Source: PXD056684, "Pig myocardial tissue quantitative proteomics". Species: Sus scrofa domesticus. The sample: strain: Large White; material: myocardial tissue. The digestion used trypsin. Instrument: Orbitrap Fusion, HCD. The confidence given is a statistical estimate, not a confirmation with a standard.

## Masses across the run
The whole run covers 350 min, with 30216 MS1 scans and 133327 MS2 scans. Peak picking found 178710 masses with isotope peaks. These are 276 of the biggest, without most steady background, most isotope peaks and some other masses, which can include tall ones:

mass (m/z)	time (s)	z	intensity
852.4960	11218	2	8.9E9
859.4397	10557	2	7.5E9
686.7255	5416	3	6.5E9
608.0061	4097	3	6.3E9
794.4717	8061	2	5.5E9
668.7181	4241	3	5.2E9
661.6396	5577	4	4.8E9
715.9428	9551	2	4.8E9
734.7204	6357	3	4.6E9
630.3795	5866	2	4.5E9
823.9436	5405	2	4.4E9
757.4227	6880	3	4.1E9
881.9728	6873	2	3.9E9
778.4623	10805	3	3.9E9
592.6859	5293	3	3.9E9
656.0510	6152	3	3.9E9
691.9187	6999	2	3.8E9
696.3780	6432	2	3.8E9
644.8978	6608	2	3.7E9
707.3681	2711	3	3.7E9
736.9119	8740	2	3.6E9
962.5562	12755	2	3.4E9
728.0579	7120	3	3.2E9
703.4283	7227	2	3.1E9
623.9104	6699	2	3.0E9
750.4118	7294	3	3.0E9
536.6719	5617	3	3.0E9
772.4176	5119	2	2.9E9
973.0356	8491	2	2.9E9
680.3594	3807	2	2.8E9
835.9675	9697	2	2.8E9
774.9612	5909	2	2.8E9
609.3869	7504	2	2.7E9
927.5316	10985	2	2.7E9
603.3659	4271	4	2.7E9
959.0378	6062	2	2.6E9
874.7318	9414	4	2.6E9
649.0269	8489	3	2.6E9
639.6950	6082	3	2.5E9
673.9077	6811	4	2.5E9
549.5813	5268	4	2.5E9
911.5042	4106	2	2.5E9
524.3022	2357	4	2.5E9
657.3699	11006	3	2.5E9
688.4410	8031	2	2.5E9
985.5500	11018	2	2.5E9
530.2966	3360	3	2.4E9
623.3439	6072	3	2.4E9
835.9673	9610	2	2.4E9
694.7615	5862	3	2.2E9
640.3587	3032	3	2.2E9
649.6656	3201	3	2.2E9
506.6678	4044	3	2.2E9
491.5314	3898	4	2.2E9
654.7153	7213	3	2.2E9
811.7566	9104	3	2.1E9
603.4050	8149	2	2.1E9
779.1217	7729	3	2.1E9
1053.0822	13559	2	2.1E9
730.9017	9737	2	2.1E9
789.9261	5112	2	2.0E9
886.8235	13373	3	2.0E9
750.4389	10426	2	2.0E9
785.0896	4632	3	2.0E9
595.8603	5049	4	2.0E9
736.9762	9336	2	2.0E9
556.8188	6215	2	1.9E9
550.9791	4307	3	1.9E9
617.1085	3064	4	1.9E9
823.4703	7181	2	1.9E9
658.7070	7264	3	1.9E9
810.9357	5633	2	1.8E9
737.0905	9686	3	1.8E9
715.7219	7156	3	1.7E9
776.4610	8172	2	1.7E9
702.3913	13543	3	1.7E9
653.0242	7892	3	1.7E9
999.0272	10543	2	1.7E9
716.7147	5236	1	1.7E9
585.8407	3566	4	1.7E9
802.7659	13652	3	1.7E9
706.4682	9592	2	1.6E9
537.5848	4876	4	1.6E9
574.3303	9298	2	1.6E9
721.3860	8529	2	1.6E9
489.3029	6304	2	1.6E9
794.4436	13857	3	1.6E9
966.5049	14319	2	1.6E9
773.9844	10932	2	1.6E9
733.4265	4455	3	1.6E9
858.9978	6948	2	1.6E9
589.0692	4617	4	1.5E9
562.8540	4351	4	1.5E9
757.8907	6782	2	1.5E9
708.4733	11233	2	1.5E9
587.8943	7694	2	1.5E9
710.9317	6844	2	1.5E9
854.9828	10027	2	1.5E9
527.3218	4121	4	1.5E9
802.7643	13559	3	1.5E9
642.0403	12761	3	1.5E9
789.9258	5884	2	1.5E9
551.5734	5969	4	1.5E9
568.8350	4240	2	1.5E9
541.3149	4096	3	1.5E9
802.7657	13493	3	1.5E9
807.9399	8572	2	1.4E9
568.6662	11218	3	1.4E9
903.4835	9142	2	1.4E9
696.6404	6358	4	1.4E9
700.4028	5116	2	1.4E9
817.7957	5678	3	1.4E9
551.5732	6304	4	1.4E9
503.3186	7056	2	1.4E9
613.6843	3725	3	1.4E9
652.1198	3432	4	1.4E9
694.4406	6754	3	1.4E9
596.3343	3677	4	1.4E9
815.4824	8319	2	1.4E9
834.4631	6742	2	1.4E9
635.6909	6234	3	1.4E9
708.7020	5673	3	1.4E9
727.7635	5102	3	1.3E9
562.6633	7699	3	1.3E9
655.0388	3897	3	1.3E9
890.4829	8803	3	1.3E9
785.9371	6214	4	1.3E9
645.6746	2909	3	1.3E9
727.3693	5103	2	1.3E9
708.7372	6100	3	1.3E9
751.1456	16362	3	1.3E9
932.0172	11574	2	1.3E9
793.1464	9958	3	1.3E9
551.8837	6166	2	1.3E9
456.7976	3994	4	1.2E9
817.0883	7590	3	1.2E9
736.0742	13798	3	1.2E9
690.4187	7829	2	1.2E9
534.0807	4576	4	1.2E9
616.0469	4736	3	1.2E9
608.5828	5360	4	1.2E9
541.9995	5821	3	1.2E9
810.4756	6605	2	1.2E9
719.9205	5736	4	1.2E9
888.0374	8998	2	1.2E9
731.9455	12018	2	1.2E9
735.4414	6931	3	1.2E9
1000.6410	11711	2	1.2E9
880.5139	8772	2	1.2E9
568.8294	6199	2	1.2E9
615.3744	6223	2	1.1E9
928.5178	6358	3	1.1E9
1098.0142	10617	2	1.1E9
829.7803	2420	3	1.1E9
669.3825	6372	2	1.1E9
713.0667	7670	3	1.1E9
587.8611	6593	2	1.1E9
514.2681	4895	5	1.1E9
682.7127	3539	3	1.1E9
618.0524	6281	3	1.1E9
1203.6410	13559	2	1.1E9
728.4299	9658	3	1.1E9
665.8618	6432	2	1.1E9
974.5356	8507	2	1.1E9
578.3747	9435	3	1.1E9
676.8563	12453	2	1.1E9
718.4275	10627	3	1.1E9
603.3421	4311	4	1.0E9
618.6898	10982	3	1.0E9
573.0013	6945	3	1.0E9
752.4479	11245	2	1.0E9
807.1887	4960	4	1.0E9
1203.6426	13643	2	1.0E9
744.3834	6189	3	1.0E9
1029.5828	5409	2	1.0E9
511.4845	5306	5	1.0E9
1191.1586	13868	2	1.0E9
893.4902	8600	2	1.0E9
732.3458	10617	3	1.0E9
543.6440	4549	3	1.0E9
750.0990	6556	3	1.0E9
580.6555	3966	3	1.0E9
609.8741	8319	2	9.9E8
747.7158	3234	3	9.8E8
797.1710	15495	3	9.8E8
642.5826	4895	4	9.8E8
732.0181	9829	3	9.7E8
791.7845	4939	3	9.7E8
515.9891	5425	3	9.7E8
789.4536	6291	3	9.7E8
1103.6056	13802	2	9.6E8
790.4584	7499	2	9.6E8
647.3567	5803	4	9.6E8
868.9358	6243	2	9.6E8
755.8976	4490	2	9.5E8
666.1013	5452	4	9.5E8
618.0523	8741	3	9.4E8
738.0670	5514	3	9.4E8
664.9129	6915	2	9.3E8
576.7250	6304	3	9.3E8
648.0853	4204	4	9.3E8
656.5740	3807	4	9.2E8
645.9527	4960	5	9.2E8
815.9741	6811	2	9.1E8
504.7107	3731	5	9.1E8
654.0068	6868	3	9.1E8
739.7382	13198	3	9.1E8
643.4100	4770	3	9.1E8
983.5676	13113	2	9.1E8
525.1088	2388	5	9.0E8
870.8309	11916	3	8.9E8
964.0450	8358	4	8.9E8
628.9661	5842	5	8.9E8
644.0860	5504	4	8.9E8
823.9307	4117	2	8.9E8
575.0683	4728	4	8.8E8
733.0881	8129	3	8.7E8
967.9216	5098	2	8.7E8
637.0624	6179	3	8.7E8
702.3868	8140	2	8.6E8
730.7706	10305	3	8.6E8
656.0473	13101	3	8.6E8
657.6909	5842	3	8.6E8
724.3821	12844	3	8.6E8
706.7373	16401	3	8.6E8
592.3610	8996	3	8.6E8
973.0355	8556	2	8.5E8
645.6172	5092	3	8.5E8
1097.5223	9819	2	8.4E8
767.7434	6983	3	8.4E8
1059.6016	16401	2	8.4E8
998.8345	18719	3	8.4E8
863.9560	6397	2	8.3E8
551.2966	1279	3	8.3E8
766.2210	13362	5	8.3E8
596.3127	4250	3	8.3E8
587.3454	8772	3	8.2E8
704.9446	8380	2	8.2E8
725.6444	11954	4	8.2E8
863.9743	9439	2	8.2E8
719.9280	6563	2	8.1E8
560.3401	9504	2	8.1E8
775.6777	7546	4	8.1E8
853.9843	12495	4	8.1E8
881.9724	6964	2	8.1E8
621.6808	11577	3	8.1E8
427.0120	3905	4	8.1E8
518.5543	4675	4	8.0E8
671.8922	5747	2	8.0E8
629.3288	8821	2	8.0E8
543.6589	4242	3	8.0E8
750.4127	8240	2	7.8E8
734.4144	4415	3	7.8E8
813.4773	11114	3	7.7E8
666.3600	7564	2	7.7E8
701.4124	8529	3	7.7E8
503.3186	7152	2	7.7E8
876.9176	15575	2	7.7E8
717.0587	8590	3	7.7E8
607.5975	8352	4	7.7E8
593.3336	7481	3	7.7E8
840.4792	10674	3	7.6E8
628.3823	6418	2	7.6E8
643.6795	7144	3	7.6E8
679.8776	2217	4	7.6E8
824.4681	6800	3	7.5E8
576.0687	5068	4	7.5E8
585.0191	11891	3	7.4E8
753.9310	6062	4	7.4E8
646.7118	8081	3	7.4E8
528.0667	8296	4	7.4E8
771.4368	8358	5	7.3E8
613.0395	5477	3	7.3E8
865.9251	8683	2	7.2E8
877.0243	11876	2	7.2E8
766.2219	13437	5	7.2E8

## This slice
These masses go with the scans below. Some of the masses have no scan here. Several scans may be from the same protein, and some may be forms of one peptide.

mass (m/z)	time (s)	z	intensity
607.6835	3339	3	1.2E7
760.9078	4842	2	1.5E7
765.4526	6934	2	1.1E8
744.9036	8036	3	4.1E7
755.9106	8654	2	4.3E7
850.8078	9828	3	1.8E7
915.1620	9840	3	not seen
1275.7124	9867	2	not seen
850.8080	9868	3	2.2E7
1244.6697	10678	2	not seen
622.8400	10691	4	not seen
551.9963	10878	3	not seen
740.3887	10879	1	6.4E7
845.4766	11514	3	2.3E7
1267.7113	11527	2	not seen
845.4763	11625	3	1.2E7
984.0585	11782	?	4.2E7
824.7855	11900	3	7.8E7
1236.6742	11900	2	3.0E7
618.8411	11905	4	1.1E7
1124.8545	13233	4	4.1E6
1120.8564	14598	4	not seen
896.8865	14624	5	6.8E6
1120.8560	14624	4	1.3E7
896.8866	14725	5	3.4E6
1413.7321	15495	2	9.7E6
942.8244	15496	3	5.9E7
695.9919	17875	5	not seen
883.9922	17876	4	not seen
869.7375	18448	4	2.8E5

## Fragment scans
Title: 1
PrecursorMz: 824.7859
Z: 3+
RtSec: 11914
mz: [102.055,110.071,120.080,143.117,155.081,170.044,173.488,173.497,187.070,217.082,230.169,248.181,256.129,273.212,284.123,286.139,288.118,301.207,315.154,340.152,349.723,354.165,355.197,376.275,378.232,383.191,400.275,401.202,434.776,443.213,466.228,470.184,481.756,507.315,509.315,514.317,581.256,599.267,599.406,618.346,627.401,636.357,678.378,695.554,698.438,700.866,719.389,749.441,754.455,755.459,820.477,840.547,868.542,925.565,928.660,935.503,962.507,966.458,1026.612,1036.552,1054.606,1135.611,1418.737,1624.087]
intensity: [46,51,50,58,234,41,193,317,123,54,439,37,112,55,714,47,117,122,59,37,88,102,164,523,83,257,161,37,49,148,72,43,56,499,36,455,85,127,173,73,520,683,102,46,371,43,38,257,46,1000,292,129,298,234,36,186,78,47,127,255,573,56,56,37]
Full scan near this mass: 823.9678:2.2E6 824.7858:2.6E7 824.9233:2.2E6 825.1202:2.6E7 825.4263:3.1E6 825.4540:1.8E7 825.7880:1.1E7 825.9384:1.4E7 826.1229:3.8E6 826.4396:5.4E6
Labelled peaks:
E immonium	102.055
internal PG	155.081
internal GE	187.070
internal TD	217.082
cleaved tag	230.169
a1	273.212
internal GEP	284.123
internal GEV	286.139
internal TDA	288.118
b1	301.207
y1	376.275
internal PGEV	383.191
b2	400.275
internal TDAI	401.202
y2	507.315
b3	514.317
internal PGEVTD	599.267
a4	599.406
y3-H2O	618.346
b4	627.401
y3	636.357
b5	698.438
y11-H2O 2+	700.866
y4	749.441
b6	755.459
y5	820.477
a7	840.547
b7	868.542
b8	925.565
y6	935.503
a9	1026.612
y7	1036.552
b9	1054.606
y8	1135.611
y11	1418.737
Peptide: [+229.1629]-AVNIAGIGEPGEVTDAIEMK[+229.1629]
Match confidence: 99%
From: Titin (A0A8D1CN76)

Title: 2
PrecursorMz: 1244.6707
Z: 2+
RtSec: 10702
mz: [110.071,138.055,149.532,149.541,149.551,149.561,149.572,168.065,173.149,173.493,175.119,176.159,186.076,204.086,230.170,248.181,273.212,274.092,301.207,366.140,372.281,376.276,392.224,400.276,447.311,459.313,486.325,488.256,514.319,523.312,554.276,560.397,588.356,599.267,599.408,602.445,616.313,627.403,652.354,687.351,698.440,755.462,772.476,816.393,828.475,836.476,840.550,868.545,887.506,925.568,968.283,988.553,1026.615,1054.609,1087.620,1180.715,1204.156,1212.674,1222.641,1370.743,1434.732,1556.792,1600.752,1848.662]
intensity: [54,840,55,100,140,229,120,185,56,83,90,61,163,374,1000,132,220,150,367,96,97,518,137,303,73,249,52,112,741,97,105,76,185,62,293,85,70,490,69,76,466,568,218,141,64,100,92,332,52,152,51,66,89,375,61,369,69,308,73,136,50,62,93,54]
Against scan 1, this peptide measures about 15.99 Da heavier. The peaks in common include that scan's b3, b4, b5, b6, b7, b8, b9 and y1. Shifted by that mass: that scan's y2 to 523.312, y3 to 652.354, y5 to 836.476, y11 to 1434.732.
Labelled peaks:
cleaved tag	230.170
a1	273.212
b1	301.207
a2	372.281
y1	376.276
b2	400.276
y2-CH4SO	459.313
a3	486.325
b3	514.319
y2	523.312
y3-CH4SO	588.356
internal PGEVTD	599.267
a4	599.408
b4	627.403
y3	652.354
b5	698.440
b6	755.462
y5-CH4SO	772.476
y5	836.476
a7	840.550
b7	868.545
y6-CH4SO	887.506
b8	925.568
y7-CH4SO	988.553
a9	1026.615
b9	1054.609
y8-CH4SO	1087.620
precursor-CH4SO 2+	1212.674
y11-CH4SO	1370.743
y11	1434.732
y13-CH4SO	1556.792
Peptide: [+229.1629]-AVNIAGIGEPGEVTDAIEM[+15.9949]K[+229.1629]
Match confidence: 99%
From: Titin (A0A8D1CN76)

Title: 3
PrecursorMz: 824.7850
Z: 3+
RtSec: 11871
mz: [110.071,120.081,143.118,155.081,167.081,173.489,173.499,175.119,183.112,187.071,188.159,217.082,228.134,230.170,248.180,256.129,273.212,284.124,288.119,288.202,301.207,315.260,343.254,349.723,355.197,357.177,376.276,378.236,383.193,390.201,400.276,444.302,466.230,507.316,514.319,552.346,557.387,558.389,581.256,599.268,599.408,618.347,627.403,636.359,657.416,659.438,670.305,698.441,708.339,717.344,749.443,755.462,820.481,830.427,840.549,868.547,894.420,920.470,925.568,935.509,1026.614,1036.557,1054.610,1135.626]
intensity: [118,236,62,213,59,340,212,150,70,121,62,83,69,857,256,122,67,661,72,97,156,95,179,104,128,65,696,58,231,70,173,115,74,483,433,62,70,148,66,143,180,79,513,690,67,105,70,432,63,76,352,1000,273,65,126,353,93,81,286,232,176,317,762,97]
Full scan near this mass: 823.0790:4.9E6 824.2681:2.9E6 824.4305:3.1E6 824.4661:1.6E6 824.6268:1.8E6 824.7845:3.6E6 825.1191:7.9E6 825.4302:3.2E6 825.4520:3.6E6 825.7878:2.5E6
The same precursor as scan 1. Recurring here: scan 1's y1, y2, y3, y4, y5, y6, y7 and y8.
Labelled peaks:
internal PG	155.081
internal GE	187.071
internal TD	217.082
internal NI	228.134
cleaved tag	230.170
a1	273.212
internal GEP	284.124
internal TDA	288.119
b1	301.207
internal GIGE	357.177
y1	376.276
internal PGEV	383.193
b2	400.276
y2	507.316
b3	514.319
internal PGEVTD	599.268
a4	599.408
y3-H2O	618.347
b4	627.403
y3	636.359
b5	698.441
y4	749.443
b6	755.462
y5	820.481
a7	840.549
b7	868.547
b8	925.568
y6	935.509
a9	1026.614
y7	1036.557
b9	1054.610
y8	1135.626
Peptide: [+229.1629]-AVNIAGIGEPGEVTDAIEMK[+229.1629]
Match confidence: 99%
From: Titin (A0A8D1CN76)

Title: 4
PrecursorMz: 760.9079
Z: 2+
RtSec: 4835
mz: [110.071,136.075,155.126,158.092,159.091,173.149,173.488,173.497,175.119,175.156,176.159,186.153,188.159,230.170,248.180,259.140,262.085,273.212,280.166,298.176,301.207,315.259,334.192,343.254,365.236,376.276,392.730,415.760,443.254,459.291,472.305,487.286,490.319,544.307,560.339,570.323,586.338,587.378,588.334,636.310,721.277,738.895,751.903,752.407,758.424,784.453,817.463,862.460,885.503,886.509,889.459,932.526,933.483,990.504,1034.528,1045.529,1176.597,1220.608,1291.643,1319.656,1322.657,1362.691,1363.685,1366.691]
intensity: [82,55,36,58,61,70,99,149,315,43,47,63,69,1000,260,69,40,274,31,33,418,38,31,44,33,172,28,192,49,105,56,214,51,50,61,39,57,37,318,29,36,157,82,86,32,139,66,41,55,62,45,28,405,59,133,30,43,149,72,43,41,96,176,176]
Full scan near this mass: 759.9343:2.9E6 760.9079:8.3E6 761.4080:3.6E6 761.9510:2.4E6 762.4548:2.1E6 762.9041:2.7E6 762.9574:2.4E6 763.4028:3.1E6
Labelled peaks:
y1-NH3	158.092
W immonium	159.091
y1	175.119
cleaved tag	230.170
y2-NH3	259.140
internal TC[+57.0215]	262.085
a1	273.212
internal TPV-H2O	280.166
internal TPV	298.176
b1	301.207
a2	459.291
b2	487.286
a3	560.339
b3-H2O	570.323
b3	588.334
y5	636.310
precursor-H2O 2+	751.903
precursor-H2O 2+ iso1	752.407
b5	784.453
b6	885.503
b6 iso1	886.509
y8	933.483
y9	1034.528
b7	1045.529
y10	1220.608
Peptide: [+229.1629]-AWTPVTC[+57.0215]TVTR
Match confidence: 99%
From: Titin (A0A8D1CN76)

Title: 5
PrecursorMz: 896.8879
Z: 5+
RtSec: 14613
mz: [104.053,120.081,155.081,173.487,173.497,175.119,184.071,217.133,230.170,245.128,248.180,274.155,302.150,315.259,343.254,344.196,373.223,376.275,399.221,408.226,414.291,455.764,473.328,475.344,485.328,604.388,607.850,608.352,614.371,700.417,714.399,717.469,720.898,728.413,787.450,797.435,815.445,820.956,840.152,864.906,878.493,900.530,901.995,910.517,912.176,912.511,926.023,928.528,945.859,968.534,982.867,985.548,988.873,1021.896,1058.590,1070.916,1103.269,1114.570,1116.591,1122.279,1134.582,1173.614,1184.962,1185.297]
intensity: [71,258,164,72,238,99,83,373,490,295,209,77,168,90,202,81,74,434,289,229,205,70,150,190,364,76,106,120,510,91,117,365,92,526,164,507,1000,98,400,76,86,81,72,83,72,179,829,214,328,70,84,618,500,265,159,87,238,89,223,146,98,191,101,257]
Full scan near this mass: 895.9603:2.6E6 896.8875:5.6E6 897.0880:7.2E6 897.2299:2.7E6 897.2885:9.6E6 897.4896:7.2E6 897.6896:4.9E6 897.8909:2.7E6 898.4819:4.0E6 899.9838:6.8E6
Labelled peaks:
M immonium	104.053
F immonium	120.081
internal GP	155.081
internal PF-CO	217.133
cleaved tag	230.170
internal PF	245.128
internal GPF	302.150
a1	315.259
b1	343.254
internal PFV	344.196
y1	376.275
internal DALV	399.221
b2	414.291
y2	475.344
b3	485.328
y3	604.388
y8 2+	607.850
y8 2+ iso1	608.352
b4	614.371
a5	700.417
y4	717.469
y10 2+	720.898
b5	728.413
a6	787.450
b6-H2O	797.435
b6	815.445
y12 2+	820.956
y20 3+	840.152
y21 3+	878.493
a7	900.530
b7-H2O	910.517
y22 3+	912.176
y22 3+ iso1	912.511
y14 2+	926.023
b7	928.528
y23 3+	945.859
b8	985.548
y24 3+	988.873
y25 3+	1021.896
y7	1058.590
y26 3+	1070.916
y27 3+	1103.269
b9	1116.591
y28 3+	1122.279
b10	1173.614
y30 3+	1184.962
y30 3+ iso1	1185.297
Peptide: [+229.1629]-IAAENSIGMGPFVETTDALVIRDPITVPERPEDLEVK[+229.1629]
Match confidence: 99%
From: Titin (A0A8D1CN76)

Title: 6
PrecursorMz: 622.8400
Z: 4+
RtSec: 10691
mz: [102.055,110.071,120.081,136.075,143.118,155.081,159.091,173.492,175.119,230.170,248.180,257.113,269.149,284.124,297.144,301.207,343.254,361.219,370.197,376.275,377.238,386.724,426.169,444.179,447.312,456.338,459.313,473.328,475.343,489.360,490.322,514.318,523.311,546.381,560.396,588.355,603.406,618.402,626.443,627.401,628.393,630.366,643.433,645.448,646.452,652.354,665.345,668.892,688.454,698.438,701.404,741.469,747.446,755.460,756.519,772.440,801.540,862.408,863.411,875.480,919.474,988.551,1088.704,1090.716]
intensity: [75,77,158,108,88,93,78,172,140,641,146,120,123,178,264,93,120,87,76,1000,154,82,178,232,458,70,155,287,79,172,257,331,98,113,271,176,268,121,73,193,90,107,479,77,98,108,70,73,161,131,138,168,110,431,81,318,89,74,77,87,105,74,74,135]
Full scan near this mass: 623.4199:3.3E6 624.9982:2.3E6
The same neutral mass as scan 2, in a different charge state and at about the same time. Recurring here: scan 2's b1, b3, b4, b5, b6, y1, y2 and y3.
Labelled peaks:
E immonium	102.055
cleaved tag	230.170
internal GEP	284.124
b1	301.207
y1	376.275
y2-CH4SO	459.313
b3	514.318
y2	523.311
y3-CH4SO	588.355
b4	627.401
y3	652.354
b5	698.438
b6	755.460
y7-CH4SO	988.551
Peptide: [+229.1629]-AVNIAGIGEPGEVTDAIEM[+15.9949]K[+229.1629]
Match confidence: 90%
From: Titin (A0A8D1CN76)

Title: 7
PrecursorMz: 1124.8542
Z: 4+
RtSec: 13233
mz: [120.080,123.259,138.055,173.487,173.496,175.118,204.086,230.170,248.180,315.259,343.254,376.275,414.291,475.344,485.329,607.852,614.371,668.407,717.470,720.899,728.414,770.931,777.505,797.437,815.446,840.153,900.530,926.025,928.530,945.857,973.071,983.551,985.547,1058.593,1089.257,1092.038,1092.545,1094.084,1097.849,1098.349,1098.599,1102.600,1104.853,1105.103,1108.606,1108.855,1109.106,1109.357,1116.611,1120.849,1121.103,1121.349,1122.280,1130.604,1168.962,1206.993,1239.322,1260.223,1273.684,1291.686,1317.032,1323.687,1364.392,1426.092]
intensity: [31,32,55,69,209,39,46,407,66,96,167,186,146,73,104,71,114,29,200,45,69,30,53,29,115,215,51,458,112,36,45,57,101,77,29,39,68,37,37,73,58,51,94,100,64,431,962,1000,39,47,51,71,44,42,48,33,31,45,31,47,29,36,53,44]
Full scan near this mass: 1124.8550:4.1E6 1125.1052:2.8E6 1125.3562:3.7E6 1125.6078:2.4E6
Compared with scan 5, the neutral mass is about 15.98 Da heavier. Recurring here: scan 5's y4, y7, y8 2+, y10 2+, y14 2+, y20 3+, y23 3+ and y28 3+.
Labelled peaks:
F immonium	120.080
cleaved tag	230.170
a1	315.259
b1	343.254
y1	376.275
b2	414.291
y2	475.344
b3	485.329
y8 2+	607.852
b4	614.371
y4	717.470
y10 2+	720.899
b5	728.414
b6-H2O	797.437
b6	815.446
y20 3+	840.153
a7	900.530
y14 2+	926.025
b7	928.530
y23 3+	945.857
b8	985.547
y7	1058.593
precursor-CH4SO 4+	1108.855
precursor-CH4SO 4+ iso1	1109.106
precursor-CH4SO 4+ iso2	1109.357
y28 3+	1122.280
b23 2+	1323.687
Peptide: [+229.1629]-IAAENSIGM[+15.9949]GPFVETTDALVIRDPITVPERPEDLEVK[+229.1629]
Match confidence: 99%
From: Titin (A0A8D1CN76)

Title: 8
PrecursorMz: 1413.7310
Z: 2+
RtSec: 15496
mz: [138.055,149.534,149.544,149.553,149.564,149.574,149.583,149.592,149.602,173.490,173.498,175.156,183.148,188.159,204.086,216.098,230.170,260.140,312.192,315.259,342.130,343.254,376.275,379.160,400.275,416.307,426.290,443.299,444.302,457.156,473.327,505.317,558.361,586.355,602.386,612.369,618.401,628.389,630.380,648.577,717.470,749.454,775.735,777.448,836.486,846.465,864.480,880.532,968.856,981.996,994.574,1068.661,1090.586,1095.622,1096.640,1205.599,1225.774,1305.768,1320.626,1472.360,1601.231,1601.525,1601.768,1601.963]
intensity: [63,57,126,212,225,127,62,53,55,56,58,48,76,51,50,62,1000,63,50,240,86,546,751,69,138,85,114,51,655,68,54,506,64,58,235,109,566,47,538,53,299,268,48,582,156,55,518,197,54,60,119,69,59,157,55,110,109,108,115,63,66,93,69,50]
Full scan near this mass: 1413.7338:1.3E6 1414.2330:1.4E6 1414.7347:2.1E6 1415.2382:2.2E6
Labelled peaks:
internal TN	216.098
cleaved tag	230.170
internal PIT	312.192
a1	315.259
internal PED	342.130
b1	343.254
y1	376.275
internal TNY	379.160
a2	416.307
b2-H2O	426.290
b2	444.302
internal PEDD	457.156
y2	505.317
a3	602.386
b3-H2O	612.369
y3	618.401
b3	630.380
y4	717.470
a4	749.454
b4	777.448
a5	836.486
b5-H2O	846.465
b5	864.480
y5	880.532
y16 2+	981.996
y6	994.574
y7	1095.622
b8	1205.599
y9	1305.768
b9	1320.626
Peptide: [+229.1629]-LTWFSPEDDGGSPITNYVIEK[+229.1629]
Match confidence: 99%
From: Titin (A0A8D1CN76)

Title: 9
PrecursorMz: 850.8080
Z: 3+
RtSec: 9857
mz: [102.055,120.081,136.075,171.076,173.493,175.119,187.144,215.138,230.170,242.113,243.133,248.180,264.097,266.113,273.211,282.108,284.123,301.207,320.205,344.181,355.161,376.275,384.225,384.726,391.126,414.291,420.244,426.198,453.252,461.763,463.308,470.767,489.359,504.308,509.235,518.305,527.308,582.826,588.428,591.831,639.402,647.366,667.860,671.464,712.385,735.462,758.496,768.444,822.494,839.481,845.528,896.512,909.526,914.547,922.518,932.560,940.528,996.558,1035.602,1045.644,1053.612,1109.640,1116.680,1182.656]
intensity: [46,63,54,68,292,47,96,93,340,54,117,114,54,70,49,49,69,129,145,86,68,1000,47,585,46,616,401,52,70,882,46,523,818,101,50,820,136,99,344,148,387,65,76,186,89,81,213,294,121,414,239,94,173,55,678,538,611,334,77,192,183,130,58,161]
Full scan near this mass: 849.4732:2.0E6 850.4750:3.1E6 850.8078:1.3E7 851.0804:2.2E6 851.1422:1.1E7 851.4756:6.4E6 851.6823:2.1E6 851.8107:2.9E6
Labelled peaks:
E immonium	102.055
internal TI-CO	187.144
internal TI	215.138
cleaved tag	230.170
internal IE	243.133
a1	273.211
b1	301.207
internal TIE	344.181
internal PQE	355.161
y1	376.275
b2	414.291
internal PQEA	426.198
y2	489.359
y3	588.428
b4	639.402
y4-CH4SO	671.464
y4	735.462
y5-CH4SO	758.496
b5	768.444
y5	822.494
b6	839.481
y6-CH4SO	845.528
y6	909.526
b7-H2O	922.518
y7-CH4SO	932.560
b7	940.528
y7	996.558
b8-H2O	1035.602
y8-CH4SO	1045.644
b8	1053.612
y8	1109.640
y9-CH4SO	1116.680
b9	1182.656
Peptide: [+229.1629]-ALPQEATIESTAISSSM[+15.9949]VIK[+229.1629]
Match confidence: 99%
From: Titin (A0A8D1CN76)

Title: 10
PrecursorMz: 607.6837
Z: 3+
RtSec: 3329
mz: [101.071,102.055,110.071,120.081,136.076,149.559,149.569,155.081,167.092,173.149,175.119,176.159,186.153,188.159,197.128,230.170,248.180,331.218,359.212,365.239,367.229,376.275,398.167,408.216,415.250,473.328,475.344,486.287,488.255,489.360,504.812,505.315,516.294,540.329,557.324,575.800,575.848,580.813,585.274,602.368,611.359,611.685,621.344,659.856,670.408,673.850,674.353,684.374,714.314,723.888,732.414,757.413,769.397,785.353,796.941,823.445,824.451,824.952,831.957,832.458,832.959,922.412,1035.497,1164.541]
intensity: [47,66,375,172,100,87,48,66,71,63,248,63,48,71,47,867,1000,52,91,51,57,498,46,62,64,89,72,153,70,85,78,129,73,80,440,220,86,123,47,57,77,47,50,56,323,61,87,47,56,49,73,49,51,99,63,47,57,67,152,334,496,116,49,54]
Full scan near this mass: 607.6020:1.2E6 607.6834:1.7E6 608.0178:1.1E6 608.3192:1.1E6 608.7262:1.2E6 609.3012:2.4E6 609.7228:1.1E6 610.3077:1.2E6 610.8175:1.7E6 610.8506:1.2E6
Labelled peaks:
E immonium	102.055
cleaved tag	230.170
y3 2+	331.218
b1	359.212
y1	376.275
y2	475.344
b2	488.255
b5 2+	516.294
b6 2+	580.813
b7 2+	673.850
b7 2+ iso1	674.353
Peptide: [+229.1629]-EEGK[+229.1629]EEWVK[+229.1629]
Match confidence: 90%
From: Titin (A0A8D1CN76)

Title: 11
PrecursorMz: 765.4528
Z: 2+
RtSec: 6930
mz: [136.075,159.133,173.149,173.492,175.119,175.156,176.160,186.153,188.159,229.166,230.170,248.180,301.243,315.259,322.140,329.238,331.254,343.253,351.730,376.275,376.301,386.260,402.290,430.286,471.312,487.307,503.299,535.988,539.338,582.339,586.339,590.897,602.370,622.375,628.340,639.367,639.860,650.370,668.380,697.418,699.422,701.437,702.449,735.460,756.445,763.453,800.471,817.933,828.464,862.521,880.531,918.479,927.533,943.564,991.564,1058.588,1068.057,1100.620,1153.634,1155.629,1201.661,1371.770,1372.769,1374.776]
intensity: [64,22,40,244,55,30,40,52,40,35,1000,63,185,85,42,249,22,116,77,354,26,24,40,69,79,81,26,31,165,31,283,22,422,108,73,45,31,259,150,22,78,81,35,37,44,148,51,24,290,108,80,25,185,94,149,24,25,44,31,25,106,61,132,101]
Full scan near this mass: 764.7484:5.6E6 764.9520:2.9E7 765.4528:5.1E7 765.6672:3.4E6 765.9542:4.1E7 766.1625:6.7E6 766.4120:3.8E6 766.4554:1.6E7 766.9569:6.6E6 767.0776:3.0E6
Labelled peaks:
Y immonium	136.075
cleaved tag	230.170
a1	301.243
internal TGY	322.140
b1	329.238
y1	376.275
a2	402.290
b2	430.286
b3	487.307
y2	539.338
a4	622.375
b4	650.370
y3	668.380
a5	735.460
precursor-H2O 2+	756.445
b5	763.453
b6	862.521
y5	880.531
b7	991.564
y7	1100.620
y8	1201.661
Peptide: [+229.1629]-VTGYIVEYK[+229.1629]
Match confidence: 99%
From: Titin (A0A8D1CN76)
Likely also present: [+229.1629]-LQDLEVPEK[+229.1629] [z=2] - b2 471.312, b3 586.339, y3 602.370, b4 699.422, y4 701.437, b5 828.464, b6 927.533, y6 943.564, y7 1058.588, b8 1153.634

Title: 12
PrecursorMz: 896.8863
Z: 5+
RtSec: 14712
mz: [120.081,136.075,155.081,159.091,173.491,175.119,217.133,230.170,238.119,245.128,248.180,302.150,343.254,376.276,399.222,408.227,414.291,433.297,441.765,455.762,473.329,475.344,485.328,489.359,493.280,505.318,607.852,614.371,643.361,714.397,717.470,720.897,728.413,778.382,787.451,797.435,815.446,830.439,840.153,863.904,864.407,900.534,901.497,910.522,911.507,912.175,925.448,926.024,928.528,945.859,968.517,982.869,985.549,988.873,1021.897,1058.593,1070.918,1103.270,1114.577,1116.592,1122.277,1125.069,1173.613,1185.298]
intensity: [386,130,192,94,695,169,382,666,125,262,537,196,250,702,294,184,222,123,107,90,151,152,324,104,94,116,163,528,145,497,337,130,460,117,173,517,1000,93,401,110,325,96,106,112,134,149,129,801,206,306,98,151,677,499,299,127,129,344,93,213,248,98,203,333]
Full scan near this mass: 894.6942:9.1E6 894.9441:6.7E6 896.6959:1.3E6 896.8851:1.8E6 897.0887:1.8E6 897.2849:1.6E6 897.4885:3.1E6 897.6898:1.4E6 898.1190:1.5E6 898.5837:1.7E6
Same precursor as scan 5, but 2 min later. Recurring here: that scan's y20 3+, y22 3+, y23 3+, y24 3+, y25 3+, y26 3+, y27 3+ and y28 3+.
Labelled peaks:
F immonium	120.081
internal GP	155.081
internal PF-CO	217.133
cleaved tag	230.170
internal PF	245.128
internal GPF	302.150
b1	343.254
y1	376.276
internal DALV	399.222
b2	414.291
y2	475.344
b3	485.328
y8 2+	607.852
b4	614.371
y4	717.470
y10 2+	720.897
b5	728.413
a6	787.451
b6-H2O	797.435
b6	815.446
y20 3+	840.153
a7	900.534
b7-H2O	910.522
b7-NH3	911.507
y22 3+	912.175
y14 2+	926.024
b7	928.528
y23 3+	945.859
b8-NH3	968.517
b8	985.549
y24 3+	988.873
y25 3+	1021.897
y7	1058.593
y26 3+	1070.918
y27 3+	1103.270
b9	1116.592
y28 3+	1122.277
b10	1173.613
Peptide: [+229.1629]-IAAENSIGMGPFVETTDALVIRDPITVPERPEDLEVK[+229.1629]
Match confidence: 99%
From: Titin (A0A8D1CN76)

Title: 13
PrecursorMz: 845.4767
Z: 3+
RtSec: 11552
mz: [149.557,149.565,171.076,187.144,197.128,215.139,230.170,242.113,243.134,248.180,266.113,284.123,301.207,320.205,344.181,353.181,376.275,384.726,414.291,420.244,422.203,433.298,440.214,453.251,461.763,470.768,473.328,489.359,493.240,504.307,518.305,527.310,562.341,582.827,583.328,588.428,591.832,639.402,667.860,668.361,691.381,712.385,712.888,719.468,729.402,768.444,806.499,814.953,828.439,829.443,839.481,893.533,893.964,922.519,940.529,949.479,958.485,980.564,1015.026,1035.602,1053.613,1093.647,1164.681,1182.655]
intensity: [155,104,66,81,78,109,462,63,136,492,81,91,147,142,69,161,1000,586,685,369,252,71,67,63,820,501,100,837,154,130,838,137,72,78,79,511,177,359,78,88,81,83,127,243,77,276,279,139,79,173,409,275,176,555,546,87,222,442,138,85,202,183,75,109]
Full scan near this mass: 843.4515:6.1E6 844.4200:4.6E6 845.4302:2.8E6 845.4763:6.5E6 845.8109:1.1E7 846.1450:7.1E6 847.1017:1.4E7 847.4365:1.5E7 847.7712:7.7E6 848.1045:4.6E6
Against scan 9, the neutral mass is about 15.99 Da lighter. Shared peaks include scan 9's b5, b6, b7, b8, b9, y1, y2 and y3. Shifted by that mass: that scan's y4 to 719.468, y5 to 806.499, y6 to 893.533, y7 to 980.564, y8 to 1093.647.
Labelled peaks:
internal TI-CO	187.144
internal TI-H2O	197.128
internal TI	215.139
cleaved tag	230.170
internal IE	243.134
b1	301.207
internal TIE	344.181
y1	376.275
b2	414.291
y2	489.359
y3	588.428
b4	639.402
y4	719.468
b5	768.444
y5	806.499
b6	839.481
y6	893.533
b7-H2O	922.519
b7	940.529
y7	980.564
b8-H2O	1035.602
b8	1053.613
y8	1093.647
y9	1164.681
b9	1182.655
Peptide: [+229.1629]-ALPQEATIESTAISSSMVIK[+229.1629]
Match confidence: 99%
From: Titin (A0A8D1CN76)

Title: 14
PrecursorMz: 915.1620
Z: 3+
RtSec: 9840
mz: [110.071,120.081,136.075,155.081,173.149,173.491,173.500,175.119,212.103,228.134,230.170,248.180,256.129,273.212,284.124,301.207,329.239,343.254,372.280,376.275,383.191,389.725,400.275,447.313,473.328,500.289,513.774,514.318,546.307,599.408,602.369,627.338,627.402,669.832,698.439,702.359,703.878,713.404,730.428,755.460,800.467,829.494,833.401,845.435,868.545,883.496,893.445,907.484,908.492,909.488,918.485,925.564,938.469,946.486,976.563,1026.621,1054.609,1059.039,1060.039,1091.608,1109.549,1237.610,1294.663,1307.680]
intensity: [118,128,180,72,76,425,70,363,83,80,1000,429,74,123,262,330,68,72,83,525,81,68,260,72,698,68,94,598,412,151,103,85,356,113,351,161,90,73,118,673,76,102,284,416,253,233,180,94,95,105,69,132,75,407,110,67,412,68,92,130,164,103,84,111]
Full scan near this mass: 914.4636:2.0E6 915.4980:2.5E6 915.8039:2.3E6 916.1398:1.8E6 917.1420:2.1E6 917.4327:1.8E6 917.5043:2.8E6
Relative to scan 1, this peptide measures about 271.13 Da heavier. The peaks in common include scan 1's b2, b3, b4, b5, b6, b7, b8 and b9. Moved by the same mass: scan 1's y3 to 907.484 (y5 here), y5 to 1091.608 (y7 here), y7 to 1307.680 (y9 here).
Labelled peaks:
internal PG	155.081
y1	175.119
internal NI	228.134
cleaved tag	230.170
a1	273.212
internal GEP	284.124
b1	301.207
a2	372.280
internal PGEV	383.191
y4 2+	389.725
b2	400.275
b3	514.318
y7 2+	546.307
a4	599.408
b4	627.402
b5	698.439
y10 2+	703.878
b6	755.460
y13 2+	845.435
b7	868.545
y5	907.484
y5 iso1	908.492
precursor-NH3 3+	909.488
b8	925.564
y15 2+	938.469
b9	1054.609
y18 2+	1059.039
y7	1091.608
y9	1307.680
Peptide: [+229.1629]-AVNIAGIGEPGEVTDAIEMK[+229.1629]DR
Match confidence: 99%
From: Titin (A0A8D1CN76)
Likely also present: [+229.1629]-SQQEMLYQTQMTAFVQEPK[+229.1629] [z=3] - y1 376.275, y2 473.328, y3 602.369, b4 702.359, y4 730.428, y5 829.494, b5 833.401, b6 946.486, y6 976.563, b7 1109.549, b8 1237.610

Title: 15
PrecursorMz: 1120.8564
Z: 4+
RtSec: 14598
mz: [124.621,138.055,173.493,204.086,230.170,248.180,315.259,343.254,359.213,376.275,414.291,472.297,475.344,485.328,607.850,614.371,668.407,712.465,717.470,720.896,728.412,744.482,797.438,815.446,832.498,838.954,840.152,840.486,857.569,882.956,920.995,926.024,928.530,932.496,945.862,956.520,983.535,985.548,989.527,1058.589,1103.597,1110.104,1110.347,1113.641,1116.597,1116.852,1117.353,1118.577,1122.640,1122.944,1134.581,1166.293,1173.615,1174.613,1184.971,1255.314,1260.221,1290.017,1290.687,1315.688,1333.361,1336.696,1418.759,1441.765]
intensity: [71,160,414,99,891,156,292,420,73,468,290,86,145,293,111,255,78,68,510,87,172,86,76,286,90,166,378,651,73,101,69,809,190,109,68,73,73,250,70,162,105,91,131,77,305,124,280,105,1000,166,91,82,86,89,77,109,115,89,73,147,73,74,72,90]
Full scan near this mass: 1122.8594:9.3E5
Same neutral mass as scan 12, in a different charge state, but 2 min earlier. Shared peaks include that scan's y2, y4, y7, y8 2+, y10 2+, y14 2+, y20 3+ and y23 3+.
Labelled peaks:
cleaved tag	230.170
a1	315.259
b1	343.254
y1	376.275
b2	414.291
y2	475.344
b3	485.328
y8 2+	607.850
b4	614.371
y4	717.470
y10 2+	720.896
b5	728.412
b6-H2O	797.438
b6	815.446
y5	832.498
y20 3+	840.152
y20 3+ iso1	840.486
y14 2+	926.024
b7	928.530
y23 3+	945.862
y15 2+	983.535
b8	985.548
y7	1058.589
b9	1116.597
b10	1173.615
b10 iso1	1174.613
y30 3+	1184.971
b33 3+	1255.314
b23 2+	1315.688
Peptide: [+229.1629]-IAAENSIGMGPFVETTDALVIRDPITVPERPEDLEVK[+229.1629]
Match confidence: 99%
From: Titin (A0A8D1CN76)

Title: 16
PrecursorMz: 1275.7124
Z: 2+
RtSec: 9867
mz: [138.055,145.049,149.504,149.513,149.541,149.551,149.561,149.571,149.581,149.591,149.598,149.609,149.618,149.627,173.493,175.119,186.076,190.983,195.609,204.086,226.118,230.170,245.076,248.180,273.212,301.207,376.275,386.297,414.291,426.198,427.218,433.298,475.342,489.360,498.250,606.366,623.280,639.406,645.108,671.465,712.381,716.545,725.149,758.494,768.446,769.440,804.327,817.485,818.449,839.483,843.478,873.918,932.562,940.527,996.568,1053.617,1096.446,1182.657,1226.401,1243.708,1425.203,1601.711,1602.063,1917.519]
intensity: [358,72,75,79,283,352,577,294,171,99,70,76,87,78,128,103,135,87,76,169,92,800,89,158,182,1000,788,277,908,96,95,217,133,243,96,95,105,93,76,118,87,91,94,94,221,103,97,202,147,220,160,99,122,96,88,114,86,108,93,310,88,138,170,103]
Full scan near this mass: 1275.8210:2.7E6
Same neutral mass as scan 9, at another charge and at about the same time. Recurring here: scan 9's b5, b6, b7, b8, b9, y1, y2 and y7.
Labelled peaks:
cleaved tag	230.170
a1	273.212
b1	301.207
y1	376.275
a2	386.297
b2	414.291
internal PQEA	426.198
y2	489.360
b4	639.406
y4-CH4SO	671.465
y5-CH4SO	758.494
b5	768.446
b6	839.483
y7-CH4SO	932.562
b7	940.527
y7	996.568
b8	1053.617
b9	1182.657
precursor-CH4SO 2+	1243.708
Peptide: [+229.1629]-ALPQEATIESTAISSSM[+15.9949]VIK[+229.1629]
Match confidence: 99%
From: Titin (A0A8D1CN76)

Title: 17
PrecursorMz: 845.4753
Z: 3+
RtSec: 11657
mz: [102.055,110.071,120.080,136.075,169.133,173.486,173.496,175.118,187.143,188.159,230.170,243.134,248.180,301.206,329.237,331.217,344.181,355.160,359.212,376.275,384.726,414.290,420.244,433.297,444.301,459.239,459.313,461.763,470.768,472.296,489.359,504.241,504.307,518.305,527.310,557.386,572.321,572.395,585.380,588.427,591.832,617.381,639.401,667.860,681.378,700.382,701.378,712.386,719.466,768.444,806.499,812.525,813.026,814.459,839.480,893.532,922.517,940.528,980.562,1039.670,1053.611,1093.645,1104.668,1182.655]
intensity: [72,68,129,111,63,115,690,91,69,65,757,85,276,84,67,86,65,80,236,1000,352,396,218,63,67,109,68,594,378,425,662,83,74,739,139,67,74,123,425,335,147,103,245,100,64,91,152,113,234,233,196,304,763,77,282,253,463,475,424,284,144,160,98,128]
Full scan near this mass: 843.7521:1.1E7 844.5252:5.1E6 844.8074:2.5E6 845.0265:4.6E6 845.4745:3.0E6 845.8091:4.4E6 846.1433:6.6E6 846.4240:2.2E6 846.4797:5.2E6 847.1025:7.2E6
Same precursor as scan 13, but 2 min later. Shared peaks include that scan's y1, y2, y3, y4, y5, y6, y7 and y8.
Labelled peaks:
E immonium	102.055
cleaved tag	230.170
b1	301.206
internal TIE	344.181
internal PQE	355.160
y1	376.275
b2	414.290
y2	489.359
y3	588.427
b4	639.401
y4	719.466
b5	768.444
y5	806.499
b6	839.480
y6	893.532
b7-H2O	922.517
b7	940.528
y7	980.562
b8	1053.611
y8	1093.645
b9	1182.655
Peptide: [+229.1629]-ALPQEATIESTAISSSMVIK[+229.1629]
Match confidence: 99%
From: Titin (A0A8D1CN76)

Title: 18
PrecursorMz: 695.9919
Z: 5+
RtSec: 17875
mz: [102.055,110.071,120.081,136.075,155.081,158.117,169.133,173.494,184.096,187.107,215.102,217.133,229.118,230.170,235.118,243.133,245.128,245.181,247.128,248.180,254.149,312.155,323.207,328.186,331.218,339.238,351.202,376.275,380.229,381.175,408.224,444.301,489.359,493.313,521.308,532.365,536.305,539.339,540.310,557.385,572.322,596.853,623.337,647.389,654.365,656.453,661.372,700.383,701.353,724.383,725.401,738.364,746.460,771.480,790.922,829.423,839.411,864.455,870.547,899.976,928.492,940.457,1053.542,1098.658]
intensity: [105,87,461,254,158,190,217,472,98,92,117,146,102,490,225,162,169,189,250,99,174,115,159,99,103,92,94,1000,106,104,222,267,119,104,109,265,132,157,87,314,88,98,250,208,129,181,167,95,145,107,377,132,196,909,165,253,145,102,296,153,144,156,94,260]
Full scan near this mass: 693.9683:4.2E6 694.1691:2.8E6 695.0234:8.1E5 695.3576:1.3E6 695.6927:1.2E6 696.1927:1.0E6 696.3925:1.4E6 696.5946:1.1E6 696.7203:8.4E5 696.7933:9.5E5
Labelled peaks:
H immonium	110.071
F immonium	120.081
cleaved tag	230.170
internal VPG	254.149
internal DVP	312.155
internal IVD	328.186
b1	331.218
internal VPGP	351.202
y1	376.275
internal PGPVG	408.224
b2	444.301
internal PGPVGI	521.308
y2	536.305
b3	557.385
y3	623.337
b4	656.453
y10 2+	701.353
y4	738.364
b5	771.480
y5	839.411
b6	870.547
y6	940.457
y7	1053.542
b8	1098.658
Peptide: [+229.1629]-TIIVDVLDVPGPVGIPFLPHNLTTDSC[+57.0215]K[+229.1629]
Match confidence: 99%
From: Titin (A0A8D1CN76)

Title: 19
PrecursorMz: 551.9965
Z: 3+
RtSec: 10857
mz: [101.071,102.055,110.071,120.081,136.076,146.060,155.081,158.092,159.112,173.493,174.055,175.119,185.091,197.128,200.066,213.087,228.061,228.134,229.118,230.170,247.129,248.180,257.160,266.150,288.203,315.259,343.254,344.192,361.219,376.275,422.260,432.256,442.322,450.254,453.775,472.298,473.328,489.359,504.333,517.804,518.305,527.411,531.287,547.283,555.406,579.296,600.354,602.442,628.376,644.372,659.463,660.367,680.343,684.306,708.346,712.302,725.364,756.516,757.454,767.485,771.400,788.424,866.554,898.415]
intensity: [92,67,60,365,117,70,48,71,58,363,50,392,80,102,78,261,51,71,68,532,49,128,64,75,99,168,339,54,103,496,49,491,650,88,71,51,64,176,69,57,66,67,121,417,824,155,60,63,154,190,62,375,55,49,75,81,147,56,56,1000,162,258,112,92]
Labelled peaks:
Q immonium	101.071
y1-NH3	158.092
y1	175.119
internal PD-CO	185.091
internal PD	213.087
internal VQ	228.134
internal LD	229.118
cleaved tag	230.170
y2-NH3	257.160
a1	315.259
b1	343.254
y3-NH3	344.192
y3	361.219
y4	432.256
b2	442.322
a3	527.411
y5	547.283
b3	555.406
y6	660.367
b5	767.485
y7-NH3	771.400
y7	788.424
b6	866.554
Peptide: [+229.1629]-IVLPDVQLDASVR
Match confidence: 99%
From: Titin (A0A8D1CN76)

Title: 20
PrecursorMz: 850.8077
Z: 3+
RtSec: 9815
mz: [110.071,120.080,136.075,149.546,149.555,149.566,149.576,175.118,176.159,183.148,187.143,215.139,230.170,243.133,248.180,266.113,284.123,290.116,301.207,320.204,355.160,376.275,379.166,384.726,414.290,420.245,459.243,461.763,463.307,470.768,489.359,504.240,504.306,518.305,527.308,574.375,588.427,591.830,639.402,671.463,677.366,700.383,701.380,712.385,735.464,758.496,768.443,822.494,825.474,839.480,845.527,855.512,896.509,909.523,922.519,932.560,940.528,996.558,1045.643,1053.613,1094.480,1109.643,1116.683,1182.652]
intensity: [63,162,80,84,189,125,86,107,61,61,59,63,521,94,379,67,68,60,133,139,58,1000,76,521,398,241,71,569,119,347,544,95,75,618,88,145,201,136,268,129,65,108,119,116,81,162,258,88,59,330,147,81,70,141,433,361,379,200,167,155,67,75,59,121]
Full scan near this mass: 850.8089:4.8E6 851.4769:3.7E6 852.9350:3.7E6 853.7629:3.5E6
The same precursor as scan 9. Shared peaks include scan 9's y1, y2, y3, y4, y5, y6, y7 and y8.
Labelled peaks:
cleaved tag	230.170
b1	301.207
internal PQE	355.160
y1	376.275
b2	414.290
y2	489.359
y3	588.427
b4	639.402
y4-CH4SO	671.463
y4	735.464
y5-CH4SO	758.496
b5	768.443
y5	822.494
b6	839.480
y6-CH4SO	845.527
y6	909.523
b7-H2O	922.519
y7-CH4SO	932.560
b7	940.528
y7	996.558
y8-CH4SO	1045.643
b8	1053.613
y8	1109.643
y9-CH4SO	1116.683
b9	1182.652
Peptide: [+229.1629]-ALPQEATIESTAISSSM[+15.9949]VIK[+229.1629]
Match confidence: 99%
From: Titin (A0A8D1CN76)

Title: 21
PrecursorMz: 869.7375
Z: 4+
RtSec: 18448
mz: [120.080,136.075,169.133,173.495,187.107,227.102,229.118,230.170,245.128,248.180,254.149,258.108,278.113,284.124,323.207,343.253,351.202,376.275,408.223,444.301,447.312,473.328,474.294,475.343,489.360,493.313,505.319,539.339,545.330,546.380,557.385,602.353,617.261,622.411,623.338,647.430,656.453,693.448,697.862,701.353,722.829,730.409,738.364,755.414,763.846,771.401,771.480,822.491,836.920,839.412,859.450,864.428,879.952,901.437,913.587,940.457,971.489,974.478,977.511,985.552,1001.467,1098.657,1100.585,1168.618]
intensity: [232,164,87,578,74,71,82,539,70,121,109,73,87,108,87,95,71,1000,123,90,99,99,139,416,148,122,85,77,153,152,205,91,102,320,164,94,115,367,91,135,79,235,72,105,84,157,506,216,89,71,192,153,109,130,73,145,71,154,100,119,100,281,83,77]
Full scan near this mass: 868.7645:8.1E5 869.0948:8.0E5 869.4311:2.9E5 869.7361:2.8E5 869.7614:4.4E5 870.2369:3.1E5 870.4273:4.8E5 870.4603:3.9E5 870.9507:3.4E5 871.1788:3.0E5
Same neutral mass as scan 18, in a different charge state, but 10 min later. Shared peaks include scan 18's b5, b8, y1, y3, y4, y5, y6 and y10 2+.
Labelled peaks:
F immonium	120.080
cleaved tag	230.170
internal VPG	254.149
internal VPGP	351.202
y1	376.275
internal PGPVG	408.223
b2	444.301
b3	557.385
y3	623.338
b4	656.453
y10 2+	701.353
y4	738.364
b5	771.480
y5	839.412
y13 2+	879.952
y6	940.457
b8	1098.657
Peptide: [+229.1629]-TIIVDVLDVPGPVGIPFLPHNLTTDSC[+57.0215]K[+229.1629]
Match confidence: 90%
From: Titin (A0A8D1CN76)
Likely also present: [+229.1629]-LMAGQEDSNGC[+57.0215]INYEAFVK[+229.1629] [z=3] - b2 474.294, y2 475.343, b3 545.330, b4 602.353, y3 622.411, y4 693.448, b5 730.409, y5 822.491, b6 859.450, b7 974.478, y6 985.552

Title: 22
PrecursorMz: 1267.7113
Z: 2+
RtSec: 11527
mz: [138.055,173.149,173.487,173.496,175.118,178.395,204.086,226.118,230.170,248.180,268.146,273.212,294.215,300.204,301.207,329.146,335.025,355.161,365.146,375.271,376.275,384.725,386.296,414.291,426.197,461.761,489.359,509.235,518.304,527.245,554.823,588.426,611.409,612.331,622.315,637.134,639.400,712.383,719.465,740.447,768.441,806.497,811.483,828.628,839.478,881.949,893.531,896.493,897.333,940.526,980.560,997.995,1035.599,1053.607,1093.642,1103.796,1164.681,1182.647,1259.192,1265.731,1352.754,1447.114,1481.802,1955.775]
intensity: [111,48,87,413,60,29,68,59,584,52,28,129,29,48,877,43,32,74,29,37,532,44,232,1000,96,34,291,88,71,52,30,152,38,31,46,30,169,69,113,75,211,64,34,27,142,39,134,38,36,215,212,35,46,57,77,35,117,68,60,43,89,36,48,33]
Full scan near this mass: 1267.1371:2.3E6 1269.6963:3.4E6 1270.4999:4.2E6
The same neutral mass as scan 13, at another charge and at about the same time. The peaks in common include that scan's y2, y3, y4, y5, y6, y7, y8 and y9.
Labelled peaks:
internal PQ	226.118
cleaved tag	230.170
a1	273.212
b1	301.207
internal QEA	329.146
internal PQE	355.161
y1	376.275
a2	386.296
b2	414.291
internal PQEA	426.197
y2	489.359
internal PQEAT	527.245
y3	588.426
a4	611.409
b4	639.400
y4	719.465
a5	740.447
b5	768.441
y5	806.497
a6	811.483
b6	839.478
y6	893.531
b7	940.526
y7	980.560
b8-H2O	1035.599
b8	1053.607
y8	1093.642
y9	1164.681
b9	1182.647
precursor-NH3 2+	1259.192
y10	1265.731
y11	1352.754
y12	1481.802
Peptide: [+229.1629]-ALPQEATIESTAISSSMVIK[+229.1629]
Match confidence: 99%
From: Titin (A0A8D1CN76)

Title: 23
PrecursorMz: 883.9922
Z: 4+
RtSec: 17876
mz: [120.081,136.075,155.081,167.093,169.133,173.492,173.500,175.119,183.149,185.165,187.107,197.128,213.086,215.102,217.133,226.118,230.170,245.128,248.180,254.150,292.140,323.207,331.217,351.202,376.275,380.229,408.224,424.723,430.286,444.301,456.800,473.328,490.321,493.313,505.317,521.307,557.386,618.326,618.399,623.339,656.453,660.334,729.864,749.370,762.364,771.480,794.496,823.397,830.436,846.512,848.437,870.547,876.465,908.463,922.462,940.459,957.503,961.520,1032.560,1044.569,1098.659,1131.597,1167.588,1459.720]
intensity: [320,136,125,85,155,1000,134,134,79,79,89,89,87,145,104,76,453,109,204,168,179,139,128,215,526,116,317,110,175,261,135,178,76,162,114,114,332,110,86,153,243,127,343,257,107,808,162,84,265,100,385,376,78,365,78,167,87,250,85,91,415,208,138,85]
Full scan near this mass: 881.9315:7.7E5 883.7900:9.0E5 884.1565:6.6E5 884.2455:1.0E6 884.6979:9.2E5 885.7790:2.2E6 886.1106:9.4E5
Labelled peaks:
F immonium	120.081
cleaved tag	230.170
internal VPG	254.150
b1	331.217
internal VPGP	351.202
y1	376.275
internal PGPVG	408.224
b2	444.301
internal PGPVGI	521.307
b3	557.386
y3	623.339
b4	656.453
y10 2+	729.864
b5	771.480
b6	870.547
y13 2+	908.463
y6	940.459
b8	1098.659
y8	1167.588
Peptide: [+229.1629]-TIIVDVLDVPGPVGIPFLPH[+57.0215]NLTTDSC[+57.0215]K[+229.1629]
Match confidence: 40%
Other candidates: other - 60%
From: Titin (A0A8D1CN76), if the peptide is right

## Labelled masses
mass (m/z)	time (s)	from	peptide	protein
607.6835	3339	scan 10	[+229.1629]-EEGK[+229.1629]EEWVK[+229.1629]	Titin (A0A8D1CN76)
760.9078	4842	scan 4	[+229.1629]-AWTPVTC[+57.0215]TVTR	Titin (A0A8D1CN76)
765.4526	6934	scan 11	[+229.1629]-VTGYIVEYK[+229.1629]	Titin (A0A8D1CN76)
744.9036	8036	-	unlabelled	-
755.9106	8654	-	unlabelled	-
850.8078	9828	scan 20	[+229.1629]-ALPQEATIESTAISSSM[+15.9949]VIK[+229.1629]	Titin (A0A8D1CN76)
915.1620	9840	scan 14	[+229.1629]-AVNIAGIGEPGEVTDAIEMK[+229.1629]DR	Titin (A0A8D1CN76)
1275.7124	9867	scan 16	[+229.1629]-ALPQEATIESTAISSSM[+15.9949]VIK[+229.1629]	Titin (A0A8D1CN76)
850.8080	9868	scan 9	[+229.1629]-ALPQEATIESTAISSSM[+15.9949]VIK[+229.1629]	Titin (A0A8D1CN76)
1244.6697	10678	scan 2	[+229.1629]-AVNIAGIGEPGEVTDAIEM[+15.9949]K[+229.1629]	Titin (A0A8D1CN76)
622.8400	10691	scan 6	[+229.1629]-AVNIAGIGEPGEVTDAIEM[+15.9949]K[+229.1629]	Titin (A0A8D1CN76)
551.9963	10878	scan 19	[+229.1629]-IVLPDVQLDASVR	Titin (A0A8D1CN76)
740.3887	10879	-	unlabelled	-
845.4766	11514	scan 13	[+229.1629]-ALPQEATIESTAISSSMVIK[+229.1629]	Titin (A0A8D1CN76)
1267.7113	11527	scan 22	[+229.1629]-ALPQEATIESTAISSSMVIK[+229.1629]	Titin (A0A8D1CN76)
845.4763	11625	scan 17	[+229.1629]-ALPQEATIESTAISSSMVIK[+229.1629]	Titin (A0A8D1CN76)
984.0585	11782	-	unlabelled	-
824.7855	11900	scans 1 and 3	[+229.1629]-AVNIAGIGEPGEVTDAIEMK[+229.1629]	Titin (A0A8D1CN76)
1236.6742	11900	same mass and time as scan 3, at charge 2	[+229.1629]-AVNIAGIGEPGEVTDAIEMK[+229.1629]	Titin (A0A8D1CN76)
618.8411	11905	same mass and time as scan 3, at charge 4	[+229.1629]-AVNIAGIGEPGEVTDAIEMK[+229.1629]	Titin (A0A8D1CN76)
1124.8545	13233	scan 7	[+229.1629]-IAAENSIGM[+15.9949]GPFVETTDALVIRDPITVPERPEDLEVK[+229.1629]	Titin (A0A8D1CN76)
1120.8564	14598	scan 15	[+229.1629]-IAAENSIGMGPFVETTDALVIRDPITVPERPEDLEVK[+229.1629]	Titin (A0A8D1CN76)
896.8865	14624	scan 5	[+229.1629]-IAAENSIGMGPFVETTDALVIRDPITVPERPEDLEVK[+229.1629]	Titin (A0A8D1CN76)
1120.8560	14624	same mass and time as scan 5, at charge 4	[+229.1629]-IAAENSIGMGPFVETTDALVIRDPITVPERPEDLEVK[+229.1629]	Titin (A0A8D1CN76)
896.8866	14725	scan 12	[+229.1629]-IAAENSIGMGPFVETTDALVIRDPITVPERPEDLEVK[+229.1629]	Titin (A0A8D1CN76)
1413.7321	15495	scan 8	[+229.1629]-LTWFSPEDDGGSPITNYVIEK[+229.1629]	Titin (A0A8D1CN76)
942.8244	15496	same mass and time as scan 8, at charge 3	[+229.1629]-LTWFSPEDDGGSPITNYVIEK[+229.1629]	Titin (A0A8D1CN76)
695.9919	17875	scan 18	[+229.1629]-TIIVDVLDVPGPVGIPFLPHNLTTDSC[+57.0215]K[+229.1629]	Titin (A0A8D1CN76)
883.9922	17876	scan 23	[+229.1629]-TIIVDVLDVPGPVGIPFLPH[+57.0215]NLTTDSC[+57.0215]K[+229.1629] (only a guess)	Titin (A0A8D1CN76), if the peptide is right
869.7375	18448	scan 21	[+229.1629]-TIIVDVLDVPGPVGIPFLPHNLTTDSC[+57.0215]K[+229.1629]	Titin (A0A8D1CN76)

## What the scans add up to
- Scans 1, 2, 3, 4, 5, 6, 7, 8, 9, 10, 11, 12, 13, 14, 15, 16, 17, 18, 19, 20, 21 and 22: 10 peptides of Titin (A0A8D1CN76). These scans cover residues 10049-10066, 10094-10128, 10161-10180, 10204-10252, 10259-10269 and 10287-10323 of its 27023 residues. Scan 23 may belong here too.